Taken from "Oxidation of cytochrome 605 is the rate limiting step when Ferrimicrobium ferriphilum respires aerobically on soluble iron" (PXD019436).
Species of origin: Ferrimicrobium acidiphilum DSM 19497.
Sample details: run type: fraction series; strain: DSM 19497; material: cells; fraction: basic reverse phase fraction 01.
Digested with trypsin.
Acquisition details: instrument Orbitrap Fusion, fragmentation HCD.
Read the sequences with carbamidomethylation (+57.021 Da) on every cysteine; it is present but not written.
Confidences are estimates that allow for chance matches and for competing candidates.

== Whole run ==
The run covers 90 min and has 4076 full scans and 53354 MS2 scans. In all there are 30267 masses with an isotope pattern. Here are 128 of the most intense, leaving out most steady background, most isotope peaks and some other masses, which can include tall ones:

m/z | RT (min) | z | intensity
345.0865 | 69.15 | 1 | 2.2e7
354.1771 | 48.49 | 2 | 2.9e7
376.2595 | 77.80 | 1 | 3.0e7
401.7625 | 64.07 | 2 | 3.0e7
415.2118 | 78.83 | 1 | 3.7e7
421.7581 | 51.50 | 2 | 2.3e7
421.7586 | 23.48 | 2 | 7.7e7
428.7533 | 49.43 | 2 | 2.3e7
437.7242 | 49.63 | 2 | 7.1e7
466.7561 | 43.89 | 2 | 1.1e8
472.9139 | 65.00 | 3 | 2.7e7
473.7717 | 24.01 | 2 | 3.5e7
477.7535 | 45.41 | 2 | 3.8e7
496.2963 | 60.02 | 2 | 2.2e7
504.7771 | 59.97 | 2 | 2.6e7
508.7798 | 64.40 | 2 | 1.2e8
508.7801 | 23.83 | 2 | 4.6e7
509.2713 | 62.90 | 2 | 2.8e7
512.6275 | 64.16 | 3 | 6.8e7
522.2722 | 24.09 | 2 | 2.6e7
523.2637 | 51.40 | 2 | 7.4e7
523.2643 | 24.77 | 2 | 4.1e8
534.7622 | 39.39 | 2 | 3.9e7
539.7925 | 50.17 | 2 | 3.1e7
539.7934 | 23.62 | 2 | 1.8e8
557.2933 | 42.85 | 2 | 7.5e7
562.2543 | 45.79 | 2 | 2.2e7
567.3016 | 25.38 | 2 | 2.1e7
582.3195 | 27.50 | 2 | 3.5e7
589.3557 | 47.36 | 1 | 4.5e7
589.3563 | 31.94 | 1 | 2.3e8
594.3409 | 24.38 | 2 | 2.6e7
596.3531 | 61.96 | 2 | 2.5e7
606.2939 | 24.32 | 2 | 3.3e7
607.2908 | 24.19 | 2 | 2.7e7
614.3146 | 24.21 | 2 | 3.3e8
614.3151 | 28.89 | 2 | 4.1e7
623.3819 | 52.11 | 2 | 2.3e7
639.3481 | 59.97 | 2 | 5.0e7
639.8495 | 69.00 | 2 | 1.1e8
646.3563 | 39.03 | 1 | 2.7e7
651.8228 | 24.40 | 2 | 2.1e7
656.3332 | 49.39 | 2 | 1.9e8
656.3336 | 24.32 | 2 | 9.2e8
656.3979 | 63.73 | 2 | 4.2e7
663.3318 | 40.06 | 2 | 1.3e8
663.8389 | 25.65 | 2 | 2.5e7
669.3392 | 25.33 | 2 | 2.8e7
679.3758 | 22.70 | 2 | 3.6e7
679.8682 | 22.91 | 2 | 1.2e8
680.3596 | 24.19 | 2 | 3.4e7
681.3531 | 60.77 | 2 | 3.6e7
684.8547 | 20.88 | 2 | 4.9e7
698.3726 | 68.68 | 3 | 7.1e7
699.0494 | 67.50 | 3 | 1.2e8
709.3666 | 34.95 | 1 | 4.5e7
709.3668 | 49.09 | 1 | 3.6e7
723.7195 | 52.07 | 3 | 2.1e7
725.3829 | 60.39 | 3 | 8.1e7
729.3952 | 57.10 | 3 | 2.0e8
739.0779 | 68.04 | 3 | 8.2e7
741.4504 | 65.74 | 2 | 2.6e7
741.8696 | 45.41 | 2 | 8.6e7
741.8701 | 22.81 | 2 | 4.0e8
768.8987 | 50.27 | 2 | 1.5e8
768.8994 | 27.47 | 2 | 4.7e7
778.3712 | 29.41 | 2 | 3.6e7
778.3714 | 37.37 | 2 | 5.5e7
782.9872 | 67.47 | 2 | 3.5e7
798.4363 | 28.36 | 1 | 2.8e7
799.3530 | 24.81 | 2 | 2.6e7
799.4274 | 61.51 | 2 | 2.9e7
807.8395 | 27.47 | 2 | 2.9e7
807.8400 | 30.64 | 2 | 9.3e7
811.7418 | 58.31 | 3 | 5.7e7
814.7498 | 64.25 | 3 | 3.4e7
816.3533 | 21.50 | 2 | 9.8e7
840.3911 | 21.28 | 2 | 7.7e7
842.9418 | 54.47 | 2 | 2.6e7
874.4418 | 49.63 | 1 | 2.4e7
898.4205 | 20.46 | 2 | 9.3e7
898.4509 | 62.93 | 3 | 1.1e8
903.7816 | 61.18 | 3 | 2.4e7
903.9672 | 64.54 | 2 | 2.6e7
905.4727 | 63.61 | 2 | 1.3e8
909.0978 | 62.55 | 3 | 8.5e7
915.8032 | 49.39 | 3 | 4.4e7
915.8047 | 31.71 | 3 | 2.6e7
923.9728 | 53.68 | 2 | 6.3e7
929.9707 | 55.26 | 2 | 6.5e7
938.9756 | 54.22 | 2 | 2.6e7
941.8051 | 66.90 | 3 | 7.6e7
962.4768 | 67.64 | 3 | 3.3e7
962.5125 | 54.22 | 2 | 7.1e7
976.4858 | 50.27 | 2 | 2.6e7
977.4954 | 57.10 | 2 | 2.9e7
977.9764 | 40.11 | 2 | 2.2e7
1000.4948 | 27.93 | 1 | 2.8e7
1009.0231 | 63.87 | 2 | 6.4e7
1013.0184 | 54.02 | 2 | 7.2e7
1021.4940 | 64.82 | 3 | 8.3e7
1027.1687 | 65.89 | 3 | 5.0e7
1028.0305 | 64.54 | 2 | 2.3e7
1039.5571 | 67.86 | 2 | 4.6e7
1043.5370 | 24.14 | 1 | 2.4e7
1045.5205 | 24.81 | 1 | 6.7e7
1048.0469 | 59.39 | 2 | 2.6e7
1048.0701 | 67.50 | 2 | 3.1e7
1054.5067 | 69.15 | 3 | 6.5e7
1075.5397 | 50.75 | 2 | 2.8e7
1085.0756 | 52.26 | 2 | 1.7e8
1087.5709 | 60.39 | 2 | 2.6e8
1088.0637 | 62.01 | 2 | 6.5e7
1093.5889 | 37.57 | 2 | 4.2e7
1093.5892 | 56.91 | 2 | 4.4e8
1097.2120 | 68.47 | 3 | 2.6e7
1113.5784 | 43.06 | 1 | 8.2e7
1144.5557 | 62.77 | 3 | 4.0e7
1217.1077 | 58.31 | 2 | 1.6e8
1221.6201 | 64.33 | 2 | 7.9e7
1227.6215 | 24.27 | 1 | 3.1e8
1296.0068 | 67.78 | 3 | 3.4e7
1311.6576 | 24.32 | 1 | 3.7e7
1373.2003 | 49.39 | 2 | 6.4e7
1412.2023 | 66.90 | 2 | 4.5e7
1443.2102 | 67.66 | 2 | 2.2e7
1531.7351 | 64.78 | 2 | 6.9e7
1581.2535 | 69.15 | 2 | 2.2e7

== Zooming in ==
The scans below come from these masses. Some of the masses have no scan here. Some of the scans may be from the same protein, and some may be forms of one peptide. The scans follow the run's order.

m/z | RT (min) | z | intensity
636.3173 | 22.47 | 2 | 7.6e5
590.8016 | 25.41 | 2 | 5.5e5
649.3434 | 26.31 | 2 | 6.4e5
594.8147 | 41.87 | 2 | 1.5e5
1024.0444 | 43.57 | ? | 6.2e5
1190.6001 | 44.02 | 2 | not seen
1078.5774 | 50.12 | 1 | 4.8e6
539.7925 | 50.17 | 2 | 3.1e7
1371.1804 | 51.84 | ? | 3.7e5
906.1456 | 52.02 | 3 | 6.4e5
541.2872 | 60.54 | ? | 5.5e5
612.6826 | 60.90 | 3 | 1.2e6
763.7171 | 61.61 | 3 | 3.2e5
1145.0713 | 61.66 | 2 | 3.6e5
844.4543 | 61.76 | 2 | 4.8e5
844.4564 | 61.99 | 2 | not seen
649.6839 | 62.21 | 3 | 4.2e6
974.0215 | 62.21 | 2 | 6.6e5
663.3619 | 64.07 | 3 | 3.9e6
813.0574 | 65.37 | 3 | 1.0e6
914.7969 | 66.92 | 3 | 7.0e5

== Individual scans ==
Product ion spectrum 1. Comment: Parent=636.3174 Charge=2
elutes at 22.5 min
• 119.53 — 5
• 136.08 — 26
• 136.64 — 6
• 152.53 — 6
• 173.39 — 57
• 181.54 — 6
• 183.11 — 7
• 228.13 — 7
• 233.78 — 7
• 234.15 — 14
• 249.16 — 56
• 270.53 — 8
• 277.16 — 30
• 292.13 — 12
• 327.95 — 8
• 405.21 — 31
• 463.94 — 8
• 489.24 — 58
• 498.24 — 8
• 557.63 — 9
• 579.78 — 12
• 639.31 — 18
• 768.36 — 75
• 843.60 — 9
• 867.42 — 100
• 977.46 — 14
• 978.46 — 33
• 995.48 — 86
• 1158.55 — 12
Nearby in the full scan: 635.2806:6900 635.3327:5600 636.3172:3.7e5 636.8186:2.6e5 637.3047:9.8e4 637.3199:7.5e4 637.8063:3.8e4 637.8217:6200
Possible identities:
1. LYQVENYQSK 0.99
From: Bacterial extracellular solute-binding protein (FEAC_15970, A0A0D8FTR0)
Fragment ions:
mz,ion
234.15,y2
639.31,y5
768.36,y6
867.42,y7
995.48,y8
498.24,y8 2+
1158.55,y9
579.78,y9 2+
277.16,b2
405.21,b3
977.46,y8-H2O
978.46,y8-NH3
489.24,y8-H2O 2+
249.16,a2
228.13,int. QV
292.13,int. YQ
136.08,Y immonium

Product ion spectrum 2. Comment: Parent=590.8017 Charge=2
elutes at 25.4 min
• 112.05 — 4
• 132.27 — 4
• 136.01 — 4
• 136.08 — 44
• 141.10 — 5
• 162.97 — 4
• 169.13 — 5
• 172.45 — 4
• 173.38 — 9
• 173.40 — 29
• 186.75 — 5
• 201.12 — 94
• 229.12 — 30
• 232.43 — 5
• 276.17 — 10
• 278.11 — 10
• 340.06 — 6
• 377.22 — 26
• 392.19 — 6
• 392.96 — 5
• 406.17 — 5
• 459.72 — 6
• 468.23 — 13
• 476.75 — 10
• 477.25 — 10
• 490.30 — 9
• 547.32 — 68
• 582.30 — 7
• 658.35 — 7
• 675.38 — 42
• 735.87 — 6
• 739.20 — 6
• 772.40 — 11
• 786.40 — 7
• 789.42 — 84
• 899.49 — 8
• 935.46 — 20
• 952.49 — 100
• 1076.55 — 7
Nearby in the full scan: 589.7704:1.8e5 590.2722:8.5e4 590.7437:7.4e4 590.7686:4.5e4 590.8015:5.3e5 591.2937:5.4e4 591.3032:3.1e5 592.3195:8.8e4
Possible identities:
1. DIYNQGLTTR 0.99
From: Serine proteasec (FEAC_10990, A0A0D8FY13)
Fragment ions:
mz,ion
276.17,y2
377.22,y3
490.30,y4
547.32,y5
675.38,y6
789.42,y7
952.49,y8
476.75,y8 2+
229.12,b2
392.19,b3
658.35,y6-NH3
772.40,y7-NH3
935.46,y8-NH3
468.23,y8-NH3 2+
201.12,a2
278.11,int. YN
136.08,Y immonium
477.25,y8 2+ isotope

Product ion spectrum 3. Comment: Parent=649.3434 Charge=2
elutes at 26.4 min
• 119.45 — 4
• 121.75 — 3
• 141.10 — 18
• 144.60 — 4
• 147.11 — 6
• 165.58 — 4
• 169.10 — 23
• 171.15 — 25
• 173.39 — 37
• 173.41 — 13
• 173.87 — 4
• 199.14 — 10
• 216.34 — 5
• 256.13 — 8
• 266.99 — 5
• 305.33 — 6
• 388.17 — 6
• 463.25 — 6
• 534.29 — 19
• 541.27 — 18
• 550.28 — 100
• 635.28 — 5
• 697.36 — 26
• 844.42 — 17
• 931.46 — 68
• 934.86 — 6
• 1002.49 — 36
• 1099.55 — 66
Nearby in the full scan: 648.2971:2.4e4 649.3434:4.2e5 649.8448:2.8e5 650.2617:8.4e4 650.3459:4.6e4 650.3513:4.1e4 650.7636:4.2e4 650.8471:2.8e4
Possible identities:
1. VVPASFYASSAAK 0.99
From: Cna protein B-type domain protein (FEAC_27460, A0A0D8FQT9)
Fragment ions:
mz,ion
147.11,y1
463.25,y5
534.29,y6
697.36,y7
844.42,y8
931.46,y9
1002.49,y10
1099.55,y11
550.28,y11 2+
199.14,b2
541.27,y11-H2O 2+
171.15,a2
141.10,int. PA-CO
169.10,int. PA
256.13,int. PAS

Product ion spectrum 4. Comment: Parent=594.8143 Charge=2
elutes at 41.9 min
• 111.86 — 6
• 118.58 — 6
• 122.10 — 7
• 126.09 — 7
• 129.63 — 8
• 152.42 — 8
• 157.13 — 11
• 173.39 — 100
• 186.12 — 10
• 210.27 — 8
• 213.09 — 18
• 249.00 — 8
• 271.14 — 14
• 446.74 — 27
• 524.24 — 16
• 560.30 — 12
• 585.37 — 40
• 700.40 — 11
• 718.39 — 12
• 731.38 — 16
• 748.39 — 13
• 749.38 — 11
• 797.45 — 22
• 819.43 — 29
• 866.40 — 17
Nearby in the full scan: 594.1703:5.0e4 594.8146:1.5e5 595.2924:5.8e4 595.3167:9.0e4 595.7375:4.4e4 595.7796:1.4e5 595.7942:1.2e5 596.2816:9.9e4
Possible identities:
1. VGNVASTPSGATK 0.90
From: Bacterial extracellular solute-binding protein (FEAC_15970, A0A0D8FTR0)
Fragment ions:
mz,ion
560.30,y6
748.39,y8
819.43,y9
271.14,b3

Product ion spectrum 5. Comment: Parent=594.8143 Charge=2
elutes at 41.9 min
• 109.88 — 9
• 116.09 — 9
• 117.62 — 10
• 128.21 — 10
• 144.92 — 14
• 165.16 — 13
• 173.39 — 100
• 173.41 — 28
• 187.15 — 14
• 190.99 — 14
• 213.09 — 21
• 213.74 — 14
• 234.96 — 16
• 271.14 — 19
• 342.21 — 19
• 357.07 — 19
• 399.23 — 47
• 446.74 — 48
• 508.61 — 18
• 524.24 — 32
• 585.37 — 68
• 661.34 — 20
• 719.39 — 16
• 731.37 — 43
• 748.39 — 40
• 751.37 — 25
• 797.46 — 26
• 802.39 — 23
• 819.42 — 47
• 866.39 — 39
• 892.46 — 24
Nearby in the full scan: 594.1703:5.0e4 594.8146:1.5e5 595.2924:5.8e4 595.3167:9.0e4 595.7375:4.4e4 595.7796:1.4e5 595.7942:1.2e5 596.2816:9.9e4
Same precursor as scan 4 and at about the same time. Recurring here: that scan's b3, y8 and y9.
Possible identities:
1. VGNVASTPSGATK 0.85
2. other 0.15
From: Bacterial extracellular solute-binding protein (FEAC_15970, A0A0D8FTR0)
Fragment ions:
mz,ion
661.34,y7
748.39,y8
819.42,y9
271.14,b3
731.37,y8-NH3
802.39,y9-NH3

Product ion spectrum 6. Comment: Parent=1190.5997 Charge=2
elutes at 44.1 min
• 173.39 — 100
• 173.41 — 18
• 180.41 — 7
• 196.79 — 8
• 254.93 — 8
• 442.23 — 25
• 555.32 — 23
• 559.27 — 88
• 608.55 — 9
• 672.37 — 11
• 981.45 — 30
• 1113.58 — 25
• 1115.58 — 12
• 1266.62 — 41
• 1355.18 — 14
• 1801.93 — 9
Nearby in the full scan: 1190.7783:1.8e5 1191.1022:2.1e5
Possible identities: unknown

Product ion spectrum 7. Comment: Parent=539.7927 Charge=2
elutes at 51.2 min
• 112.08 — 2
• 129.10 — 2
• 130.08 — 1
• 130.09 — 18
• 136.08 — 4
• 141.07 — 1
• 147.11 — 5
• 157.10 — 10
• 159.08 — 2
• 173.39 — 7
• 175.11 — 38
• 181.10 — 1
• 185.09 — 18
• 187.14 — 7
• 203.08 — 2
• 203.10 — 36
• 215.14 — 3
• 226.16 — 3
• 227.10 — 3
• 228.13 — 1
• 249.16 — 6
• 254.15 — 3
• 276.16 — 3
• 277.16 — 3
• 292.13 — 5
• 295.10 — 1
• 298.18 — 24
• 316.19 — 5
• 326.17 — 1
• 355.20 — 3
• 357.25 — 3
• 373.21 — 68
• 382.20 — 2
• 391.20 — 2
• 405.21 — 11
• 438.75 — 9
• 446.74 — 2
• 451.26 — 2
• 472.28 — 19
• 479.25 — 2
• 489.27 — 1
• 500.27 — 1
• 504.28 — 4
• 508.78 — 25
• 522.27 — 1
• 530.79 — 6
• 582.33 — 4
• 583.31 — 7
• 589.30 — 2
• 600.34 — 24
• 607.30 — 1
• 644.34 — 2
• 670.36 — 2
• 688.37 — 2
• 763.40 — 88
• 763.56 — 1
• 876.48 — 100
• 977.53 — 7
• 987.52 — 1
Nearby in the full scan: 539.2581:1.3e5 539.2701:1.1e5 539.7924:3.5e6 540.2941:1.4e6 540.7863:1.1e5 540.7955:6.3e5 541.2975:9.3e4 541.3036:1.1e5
Possible identities:
1. TTLYQVPEK 0.99
From: Uncharacterized protein (FEAC_24950, A0A0D8FU75)
Fragment ions:
mz,ion
147.11,y1
276.16,y2
373.21,y3
472.28,y4
600.34,y5
763.40,y6
382.20,y6 2+
876.48,y7
438.75,y7 2+
977.53,y8
489.27,y8 2+
203.10,b2
316.19,b3
479.25,b4
129.10,y1-H2O
130.09,y1-NH3
355.20,y3-H2O
582.33,y5-H2O
583.31,y5-NH3
185.09,b2-H2O
298.18,b3-H2O
589.30,b5-H2O
688.37,b6-H2O
175.11,a2
451.26,a4
530.79,precursor-H2O 2+
187.14,int. TL-CO
215.14,int. TL
227.10,int. PE
228.13,int. QV
249.16,int. LY-CO
277.16,int. LY
292.13,int. YQ
326.17,int. VPE
391.20,int. YQV
405.21,int. LYQ
504.28,int. LYQV
136.08,Y immonium

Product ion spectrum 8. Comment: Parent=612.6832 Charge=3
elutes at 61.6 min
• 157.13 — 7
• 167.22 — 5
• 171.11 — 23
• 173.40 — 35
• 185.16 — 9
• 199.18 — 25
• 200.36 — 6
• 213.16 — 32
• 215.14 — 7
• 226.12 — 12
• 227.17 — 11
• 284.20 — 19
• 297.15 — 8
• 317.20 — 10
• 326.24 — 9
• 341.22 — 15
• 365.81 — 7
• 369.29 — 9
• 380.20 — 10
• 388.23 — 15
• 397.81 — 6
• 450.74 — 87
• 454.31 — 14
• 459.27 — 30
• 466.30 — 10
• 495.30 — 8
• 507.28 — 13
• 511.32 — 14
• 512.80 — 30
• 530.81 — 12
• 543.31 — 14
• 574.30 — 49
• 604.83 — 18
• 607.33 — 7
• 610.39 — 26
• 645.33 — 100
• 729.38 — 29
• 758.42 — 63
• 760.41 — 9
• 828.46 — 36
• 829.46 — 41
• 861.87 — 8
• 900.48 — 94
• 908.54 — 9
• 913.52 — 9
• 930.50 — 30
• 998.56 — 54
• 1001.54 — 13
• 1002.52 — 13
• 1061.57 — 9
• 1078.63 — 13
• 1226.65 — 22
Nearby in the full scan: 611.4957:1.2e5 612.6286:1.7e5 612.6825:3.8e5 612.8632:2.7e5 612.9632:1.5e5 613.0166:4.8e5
Possible identities:
1. AVLGLGVPQATAIADAAAAR 0.99
From: Putative oxidoreductase (FEAC_05060, A0A0D8FWX2)
Fragment ions:
mz,ion
317.20,y3
388.23,y4
459.27,y5
574.30,y6
645.33,y7
758.42,y8
829.46,y9
930.50,y10
1001.54,y11
1226.65,y13
171.11,b2
284.20,b3
341.22,b4
454.31,b5
511.32,b6
610.39,b7
1078.63,b12
604.83,y13-H2O 2+
185.16,int. VL-CO
213.16,int. VL
226.12,int. PQ
297.15,int. PQA

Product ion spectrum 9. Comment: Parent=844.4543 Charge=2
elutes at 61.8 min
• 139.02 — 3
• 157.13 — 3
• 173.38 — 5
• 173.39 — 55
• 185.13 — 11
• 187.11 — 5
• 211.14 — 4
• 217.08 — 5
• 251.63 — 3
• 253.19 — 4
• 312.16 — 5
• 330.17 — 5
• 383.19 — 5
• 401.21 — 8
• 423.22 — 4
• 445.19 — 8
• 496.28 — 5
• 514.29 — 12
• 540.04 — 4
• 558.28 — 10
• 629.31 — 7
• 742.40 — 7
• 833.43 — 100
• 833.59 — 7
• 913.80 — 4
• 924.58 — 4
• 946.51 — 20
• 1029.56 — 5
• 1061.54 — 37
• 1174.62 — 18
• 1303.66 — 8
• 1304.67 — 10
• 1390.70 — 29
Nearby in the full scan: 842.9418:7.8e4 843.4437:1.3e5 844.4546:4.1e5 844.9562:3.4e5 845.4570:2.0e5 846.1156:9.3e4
Possible identities:
1. IAISELDIPNAFATGR 0.90
From: Protease HtpX homolog (htpX, A0A0D8FRW7)
Fragment ions:
mz,ion
833.43,y8
946.51,y9
1061.54,y10
1174.62,y11
1303.66,y12
1390.70,y13
185.13,b2
514.29,b5
742.40,b7
496.28,b5-H2O
157.13,a2
211.14,int. IP
217.08,int. SE
312.16,int. ISE-H2O
330.17,int. ISE
401.21,int. AISE
445.19,int. SELD
1304.67,y12 isotope

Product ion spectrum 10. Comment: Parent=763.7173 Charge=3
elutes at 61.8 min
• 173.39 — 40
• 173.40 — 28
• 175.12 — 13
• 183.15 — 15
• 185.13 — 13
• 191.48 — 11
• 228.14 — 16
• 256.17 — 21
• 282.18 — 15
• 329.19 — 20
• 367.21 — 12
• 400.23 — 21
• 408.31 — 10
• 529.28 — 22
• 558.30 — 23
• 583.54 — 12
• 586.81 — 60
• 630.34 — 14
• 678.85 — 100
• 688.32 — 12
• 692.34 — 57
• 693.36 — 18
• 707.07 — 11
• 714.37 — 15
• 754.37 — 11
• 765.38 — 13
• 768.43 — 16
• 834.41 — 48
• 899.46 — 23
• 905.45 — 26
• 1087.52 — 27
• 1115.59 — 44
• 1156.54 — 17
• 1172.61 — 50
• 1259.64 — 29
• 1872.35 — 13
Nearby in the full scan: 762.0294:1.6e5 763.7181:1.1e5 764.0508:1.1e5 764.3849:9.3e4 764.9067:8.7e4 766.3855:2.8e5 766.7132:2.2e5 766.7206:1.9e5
Possible identities:
1. AIAVGADAVMMGSPLAAAYEAPGR 0.99
From: Putative oxidoreductase (FEAC_05060, A0A0D8FWX2)
Fragment ions:
mz,ion
175.12,y1
329.19,y3
400.23,y4
529.28,y5
692.34,y6
834.41,y8
905.45,y9
1115.59,y11
558.30,y11 2+
1259.64,y13
185.13,b2
256.17,b3
768.43,b9
899.46,b10
1087.52,b12
1156.54,b13-H2O
228.14,int. AVG
282.18,int. PLA

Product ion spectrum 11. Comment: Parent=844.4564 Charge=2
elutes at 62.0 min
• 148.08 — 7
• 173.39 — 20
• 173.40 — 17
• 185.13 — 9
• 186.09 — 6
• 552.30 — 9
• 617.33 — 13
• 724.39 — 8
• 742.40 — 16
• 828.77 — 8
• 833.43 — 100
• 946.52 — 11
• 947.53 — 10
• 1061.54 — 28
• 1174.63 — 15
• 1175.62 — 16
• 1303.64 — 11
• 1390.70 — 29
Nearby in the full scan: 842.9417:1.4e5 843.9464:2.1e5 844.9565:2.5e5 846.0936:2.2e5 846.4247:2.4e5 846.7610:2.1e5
The same precursor as scan 9 and at about the same time. Recurring here: scan 9's b2, b7, y8, y9, y10, y11 and y13.
Possible identities:
1. IAISELDIPNAFATGR 0.90
From: Protease HtpX homolog (htpX, A0A0D8FRW7)
Fragment ions:
mz,ion
833.43,y8
946.52,y9
1061.54,y10
1174.63,y11
1390.70,y13
185.13,b2
742.40,b7
724.39,b7-H2O
186.09,int. NA
1175.62,y11 isotope

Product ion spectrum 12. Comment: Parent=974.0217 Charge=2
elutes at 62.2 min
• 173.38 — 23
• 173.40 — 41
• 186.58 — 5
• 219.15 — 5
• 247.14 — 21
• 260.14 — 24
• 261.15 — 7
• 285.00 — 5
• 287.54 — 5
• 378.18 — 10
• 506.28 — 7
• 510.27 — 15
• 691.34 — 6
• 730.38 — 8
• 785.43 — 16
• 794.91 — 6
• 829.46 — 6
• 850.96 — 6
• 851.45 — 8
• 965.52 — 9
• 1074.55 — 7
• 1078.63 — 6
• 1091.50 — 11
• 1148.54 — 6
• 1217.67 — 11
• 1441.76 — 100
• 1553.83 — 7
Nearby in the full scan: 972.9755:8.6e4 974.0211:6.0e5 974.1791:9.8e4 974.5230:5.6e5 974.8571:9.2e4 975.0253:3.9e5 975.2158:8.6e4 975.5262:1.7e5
Possible identities:
1. VFMKPETTALVANNAVNK 0.90
From: Cyclic pyranopterin monophosphate synthase (moaC, A0A0D8FXC7)
Fragment ions:
mz,ion
261.15,y2
730.38,y7
829.46,y8
1441.76,y14
785.43,y15 2+
850.96,y16 2+
247.14,b2
378.18,b3
506.28,b4
1217.67,b11
219.15,a2
965.52,precursor-NH3 2+
260.14,int. MK

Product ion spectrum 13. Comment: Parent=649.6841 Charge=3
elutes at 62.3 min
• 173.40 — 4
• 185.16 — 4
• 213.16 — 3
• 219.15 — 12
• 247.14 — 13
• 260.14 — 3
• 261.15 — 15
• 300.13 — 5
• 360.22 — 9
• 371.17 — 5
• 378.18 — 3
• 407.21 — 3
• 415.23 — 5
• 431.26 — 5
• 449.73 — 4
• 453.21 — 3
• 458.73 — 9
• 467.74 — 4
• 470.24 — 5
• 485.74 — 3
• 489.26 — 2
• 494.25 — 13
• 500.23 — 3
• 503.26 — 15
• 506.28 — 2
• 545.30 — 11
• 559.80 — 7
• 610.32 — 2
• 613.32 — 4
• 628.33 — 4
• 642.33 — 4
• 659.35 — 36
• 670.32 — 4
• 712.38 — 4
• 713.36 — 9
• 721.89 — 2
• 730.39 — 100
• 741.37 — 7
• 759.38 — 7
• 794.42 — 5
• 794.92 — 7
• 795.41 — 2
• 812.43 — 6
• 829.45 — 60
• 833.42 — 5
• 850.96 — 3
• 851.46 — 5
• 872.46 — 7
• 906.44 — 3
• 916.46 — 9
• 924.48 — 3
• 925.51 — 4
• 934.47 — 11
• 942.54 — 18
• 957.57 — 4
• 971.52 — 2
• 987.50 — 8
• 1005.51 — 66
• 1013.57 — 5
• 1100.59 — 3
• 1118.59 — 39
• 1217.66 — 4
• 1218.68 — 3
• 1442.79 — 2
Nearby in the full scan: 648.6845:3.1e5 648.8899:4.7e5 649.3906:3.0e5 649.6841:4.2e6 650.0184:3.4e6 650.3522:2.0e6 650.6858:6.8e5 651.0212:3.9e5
Same neutral mass as scan 12, in a different charge state and at about the same time. Recurring here: that scan's b2, b3, b4, b11, y2, y7 and y8.
Possible identities:
1. VFMKPETTALVANNAVNK 0.99
From: Cyclic pyranopterin monophosphate synthase (moaC, A0A0D8FXC7)
Fragment ions:
mz,ion
261.15,y2
360.22,y3
431.26,y4
545.30,y5
659.35,y6
730.39,y7
829.45,y8
415.23,y8 2+
942.54,y9
1013.57,y10
924.48,y17 2+
247.14,b2
378.18,b3
506.28,b4
833.42,b7
934.47,b8
467.74,b8 2+
1005.51,b9
503.26,b9 2+
1118.59,b10
559.80,b10 2+
1217.66,b11
794.42,b15 2+
642.33,y6-NH3
713.36,y7-NH3
812.43,y8-NH3
925.51,y9-NH3
712.38,y14-H2O 2+
489.26,b4-NH3
916.46,b8-H2O
458.73,b8-H2O 2+
987.50,b9-H2O
494.25,b9-H2O 2+
1100.59,b10-H2O
219.15,a2
185.16,int. LV-CO
213.16,int. LV
260.14,int. MK
300.13,int. ANN
371.17,int. ANNA
407.21,int. FMK
500.23,int. PETTA
613.32,int. PETTAL
794.92,b15 2+ isotope

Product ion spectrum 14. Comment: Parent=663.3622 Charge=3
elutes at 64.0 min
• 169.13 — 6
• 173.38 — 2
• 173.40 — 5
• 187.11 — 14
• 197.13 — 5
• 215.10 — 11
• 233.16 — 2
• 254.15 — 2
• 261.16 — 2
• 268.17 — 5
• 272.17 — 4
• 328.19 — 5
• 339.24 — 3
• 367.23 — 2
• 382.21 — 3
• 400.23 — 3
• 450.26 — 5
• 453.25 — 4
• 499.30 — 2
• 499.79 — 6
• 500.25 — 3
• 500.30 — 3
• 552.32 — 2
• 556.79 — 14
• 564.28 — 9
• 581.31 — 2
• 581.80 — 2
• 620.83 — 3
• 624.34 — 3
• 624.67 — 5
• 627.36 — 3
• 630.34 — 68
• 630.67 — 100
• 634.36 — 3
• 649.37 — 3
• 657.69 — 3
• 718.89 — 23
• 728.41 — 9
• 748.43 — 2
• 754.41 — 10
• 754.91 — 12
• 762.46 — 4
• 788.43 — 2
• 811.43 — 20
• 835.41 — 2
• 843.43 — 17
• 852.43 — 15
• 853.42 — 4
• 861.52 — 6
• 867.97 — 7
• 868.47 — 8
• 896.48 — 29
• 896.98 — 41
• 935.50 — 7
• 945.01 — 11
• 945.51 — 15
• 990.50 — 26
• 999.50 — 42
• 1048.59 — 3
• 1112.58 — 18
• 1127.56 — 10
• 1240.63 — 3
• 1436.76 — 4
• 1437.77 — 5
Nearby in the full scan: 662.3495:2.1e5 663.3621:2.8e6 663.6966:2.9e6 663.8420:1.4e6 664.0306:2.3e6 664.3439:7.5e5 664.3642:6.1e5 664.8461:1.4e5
Possible identities:
1. VPGLNAPVLHFDTQVQPR 0.99
From: Serine proteasec (FEAC_10990, A0A0D8FY13)
Fragment ions:
mz,ion
272.17,y2
400.23,y3
499.30,y4
627.36,y5
728.41,y6
843.43,y7
990.50,y8
1127.56,y9
564.28,y9 2+
1240.63,y10
620.83,y10 2+
1436.76,y12
718.89,y12 2+
754.41,y13 2+
811.43,y14 2+
867.97,y15 2+
896.48,y16 2+
945.01,y17 2+
630.34,y17 3+
197.13,b2
254.15,b3
367.23,b4
552.32,b6
649.37,b7
748.43,b8
861.52,b9
499.79,b10 2+
169.13,a2
339.24,a4
657.69,precursor-NH3 3+
268.17,int. PGL
382.21,int. PGLN
453.25,int. QVQP
630.67,y17 3+ isotope
754.91,y13 2+ isotope
868.47,y15 2+ isotope
896.98,y16 2+ isotope
945.51,y17 2+ isotope
1437.77,y12 isotope

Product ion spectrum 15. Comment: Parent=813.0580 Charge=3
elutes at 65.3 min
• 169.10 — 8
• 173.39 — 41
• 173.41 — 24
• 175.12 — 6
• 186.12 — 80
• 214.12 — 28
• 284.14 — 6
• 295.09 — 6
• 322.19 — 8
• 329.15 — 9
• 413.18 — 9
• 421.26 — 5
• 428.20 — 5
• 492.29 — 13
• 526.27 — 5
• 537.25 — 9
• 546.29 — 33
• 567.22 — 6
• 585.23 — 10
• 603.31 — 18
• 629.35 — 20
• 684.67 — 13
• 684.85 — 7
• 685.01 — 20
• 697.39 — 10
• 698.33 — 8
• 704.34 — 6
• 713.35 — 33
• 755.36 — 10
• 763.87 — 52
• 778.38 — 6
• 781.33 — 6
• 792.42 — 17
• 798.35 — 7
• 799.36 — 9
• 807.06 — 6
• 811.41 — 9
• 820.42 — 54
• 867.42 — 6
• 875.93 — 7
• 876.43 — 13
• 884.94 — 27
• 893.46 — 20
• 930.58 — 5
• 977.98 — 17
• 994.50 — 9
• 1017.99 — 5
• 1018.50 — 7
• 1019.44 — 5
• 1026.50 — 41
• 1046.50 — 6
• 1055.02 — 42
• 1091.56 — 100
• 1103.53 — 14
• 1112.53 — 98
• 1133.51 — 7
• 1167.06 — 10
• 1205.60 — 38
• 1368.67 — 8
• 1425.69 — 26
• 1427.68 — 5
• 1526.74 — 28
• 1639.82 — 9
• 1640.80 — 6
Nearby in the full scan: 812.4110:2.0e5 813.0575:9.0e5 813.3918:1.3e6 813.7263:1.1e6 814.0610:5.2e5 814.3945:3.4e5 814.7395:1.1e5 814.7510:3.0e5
Possible identities:
1. NVDGPWELTGYNPTTYHAVFR 0.99
From: Bacterial extracellular solute-binding protein (FEAC_15970, A0A0D8FTR0)
Fragment ions:
mz,ion
175.12,y1
322.19,y2
421.26,y3
492.29,y4
629.35,y5
792.42,y6
893.46,y7
994.50,y8
1091.56,y9
546.29,y9 2+
1205.60,y10
603.31,y10 2+
1368.67,y11
1425.69,y12
713.35,y12 2+
1526.74,y13
763.87,y13 2+
1639.82,y14
820.42,y14 2+
884.94,y15 2+
977.98,y16 2+
1026.50,y17 2+
1055.02,y18 2+
1112.53,y19 2+
214.12,b2
329.15,b3
798.35,b7
704.34,y12-H2O 2+
755.36,y13-NH3 2+
811.41,y14-H2O 2+
875.93,y15-H2O 2+
1017.99,y17-NH3 2+
1046.50,y18-NH3 2+
1103.53,y19-H2O 2+
186.12,a2
807.06,precursor-H2O 3+
284.14,int. PW
413.18,int. PWE
526.27,int. PWEL
876.43,y15-H2O 2+ isotope
1018.50,y17-NH3 2+ isotope

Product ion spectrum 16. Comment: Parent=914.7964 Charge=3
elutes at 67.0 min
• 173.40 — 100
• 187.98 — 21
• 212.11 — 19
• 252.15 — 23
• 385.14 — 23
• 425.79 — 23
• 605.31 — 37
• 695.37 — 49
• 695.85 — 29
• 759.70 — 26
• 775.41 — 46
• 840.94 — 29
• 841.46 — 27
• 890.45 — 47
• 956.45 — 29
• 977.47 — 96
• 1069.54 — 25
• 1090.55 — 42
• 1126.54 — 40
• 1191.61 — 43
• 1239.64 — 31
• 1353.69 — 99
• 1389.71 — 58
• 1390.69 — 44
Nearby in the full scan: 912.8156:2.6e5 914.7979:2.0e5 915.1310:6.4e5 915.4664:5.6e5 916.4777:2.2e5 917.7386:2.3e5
Possible identities:
1. VDNHTFLELGLNPTTLSDGLMAEVR 0.90
From: NAD dependent epimerase/dehydratase family protein (FEAC_10160, A0A0D8FYD1)
Fragment ions:
mz,ion
605.31,y5
775.41,y7
890.45,y8
977.47,y9
1090.55,y10
1191.61,y11
1389.71,y13
695.37,y13 2+
956.45,b8
1069.54,b9
1126.54,b10
1239.64,b11
1353.69,b12

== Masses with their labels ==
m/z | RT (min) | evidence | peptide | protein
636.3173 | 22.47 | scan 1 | LYQVENYQSK | Bacterial extracellular solute-binding protein (A0A0D8FTR0)
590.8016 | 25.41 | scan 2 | DIYNQGLTTR | Serine proteasec (A0A0D8FY13)
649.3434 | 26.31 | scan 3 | VVPASFYASSAAK | Cna protein B-type domain protein (A0A0D8FQT9)
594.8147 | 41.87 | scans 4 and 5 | VGNVASTPSGATK | Bacterial extracellular solute-binding protein (A0A0D8FTR0)
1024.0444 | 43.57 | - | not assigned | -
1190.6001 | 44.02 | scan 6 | not assigned | -
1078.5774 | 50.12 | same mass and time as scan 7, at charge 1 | TTLYQVPEK | Uncharacterized protein (A0A0D8FU75)
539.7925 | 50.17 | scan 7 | TTLYQVPEK | Uncharacterized protein (A0A0D8FU75)
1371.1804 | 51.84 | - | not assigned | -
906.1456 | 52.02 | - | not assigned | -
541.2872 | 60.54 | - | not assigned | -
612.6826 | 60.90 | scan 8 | AVLGLGVPQATAIADAAAAR | Putative oxidoreductase (A0A0D8FWX2)
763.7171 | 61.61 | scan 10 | AIAVGADAVMMGSPLAAAYEAPGR | Putative oxidoreductase (A0A0D8FWX2)
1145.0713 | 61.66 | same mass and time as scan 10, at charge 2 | AIAVGADAVMMGSPLAAAYEAPGR | Putative oxidoreductase (A0A0D8FWX2)
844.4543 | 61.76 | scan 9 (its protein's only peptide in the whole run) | IAISELDIPNAFATGR | htpX (rests on one peptide)
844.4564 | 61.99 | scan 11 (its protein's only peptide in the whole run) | IAISELDIPNAFATGR | htpX (rests on one peptide)
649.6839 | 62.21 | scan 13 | VFMKPETTALVANNAVNK | moaC
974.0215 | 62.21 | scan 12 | VFMKPETTALVANNAVNK | moaC
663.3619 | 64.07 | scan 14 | VPGLNAPVLHFDTQVQPR | Serine proteasec (A0A0D8FY13)
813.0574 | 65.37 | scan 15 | NVDGPWELTGYNPTTYHAVFR | Bacterial extracellular solute-binding protein (A0A0D8FTR0)
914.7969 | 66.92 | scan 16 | VDNHTFLELGLNPTTLSDGLMAEVR | NAD dependent epimerase/dehydratase family protein (A0A0D8FYD1)

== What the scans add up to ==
- Scans 1, 4, 5 and 15: 3 peptides of Bacterial extracellular solute-binding protein (FEAC_15970, A0A0D8FTR0). These scans cover residues 241-253, 276-296 and 586-595 of its 637 residues.
- Scans 2 and 14: 2 peptides of Serine proteasec (FEAC_10990, A0A0D8FY13). These scans cover residues 273-290 and 322-331 of its 401 residues.
- Scans 8 and 10: 2 peptides of Putative oxidoreductase (FEAC_05060, A0A0D8FWX2). These scans cover residues 226-245 and 273-296 of its 387 residues.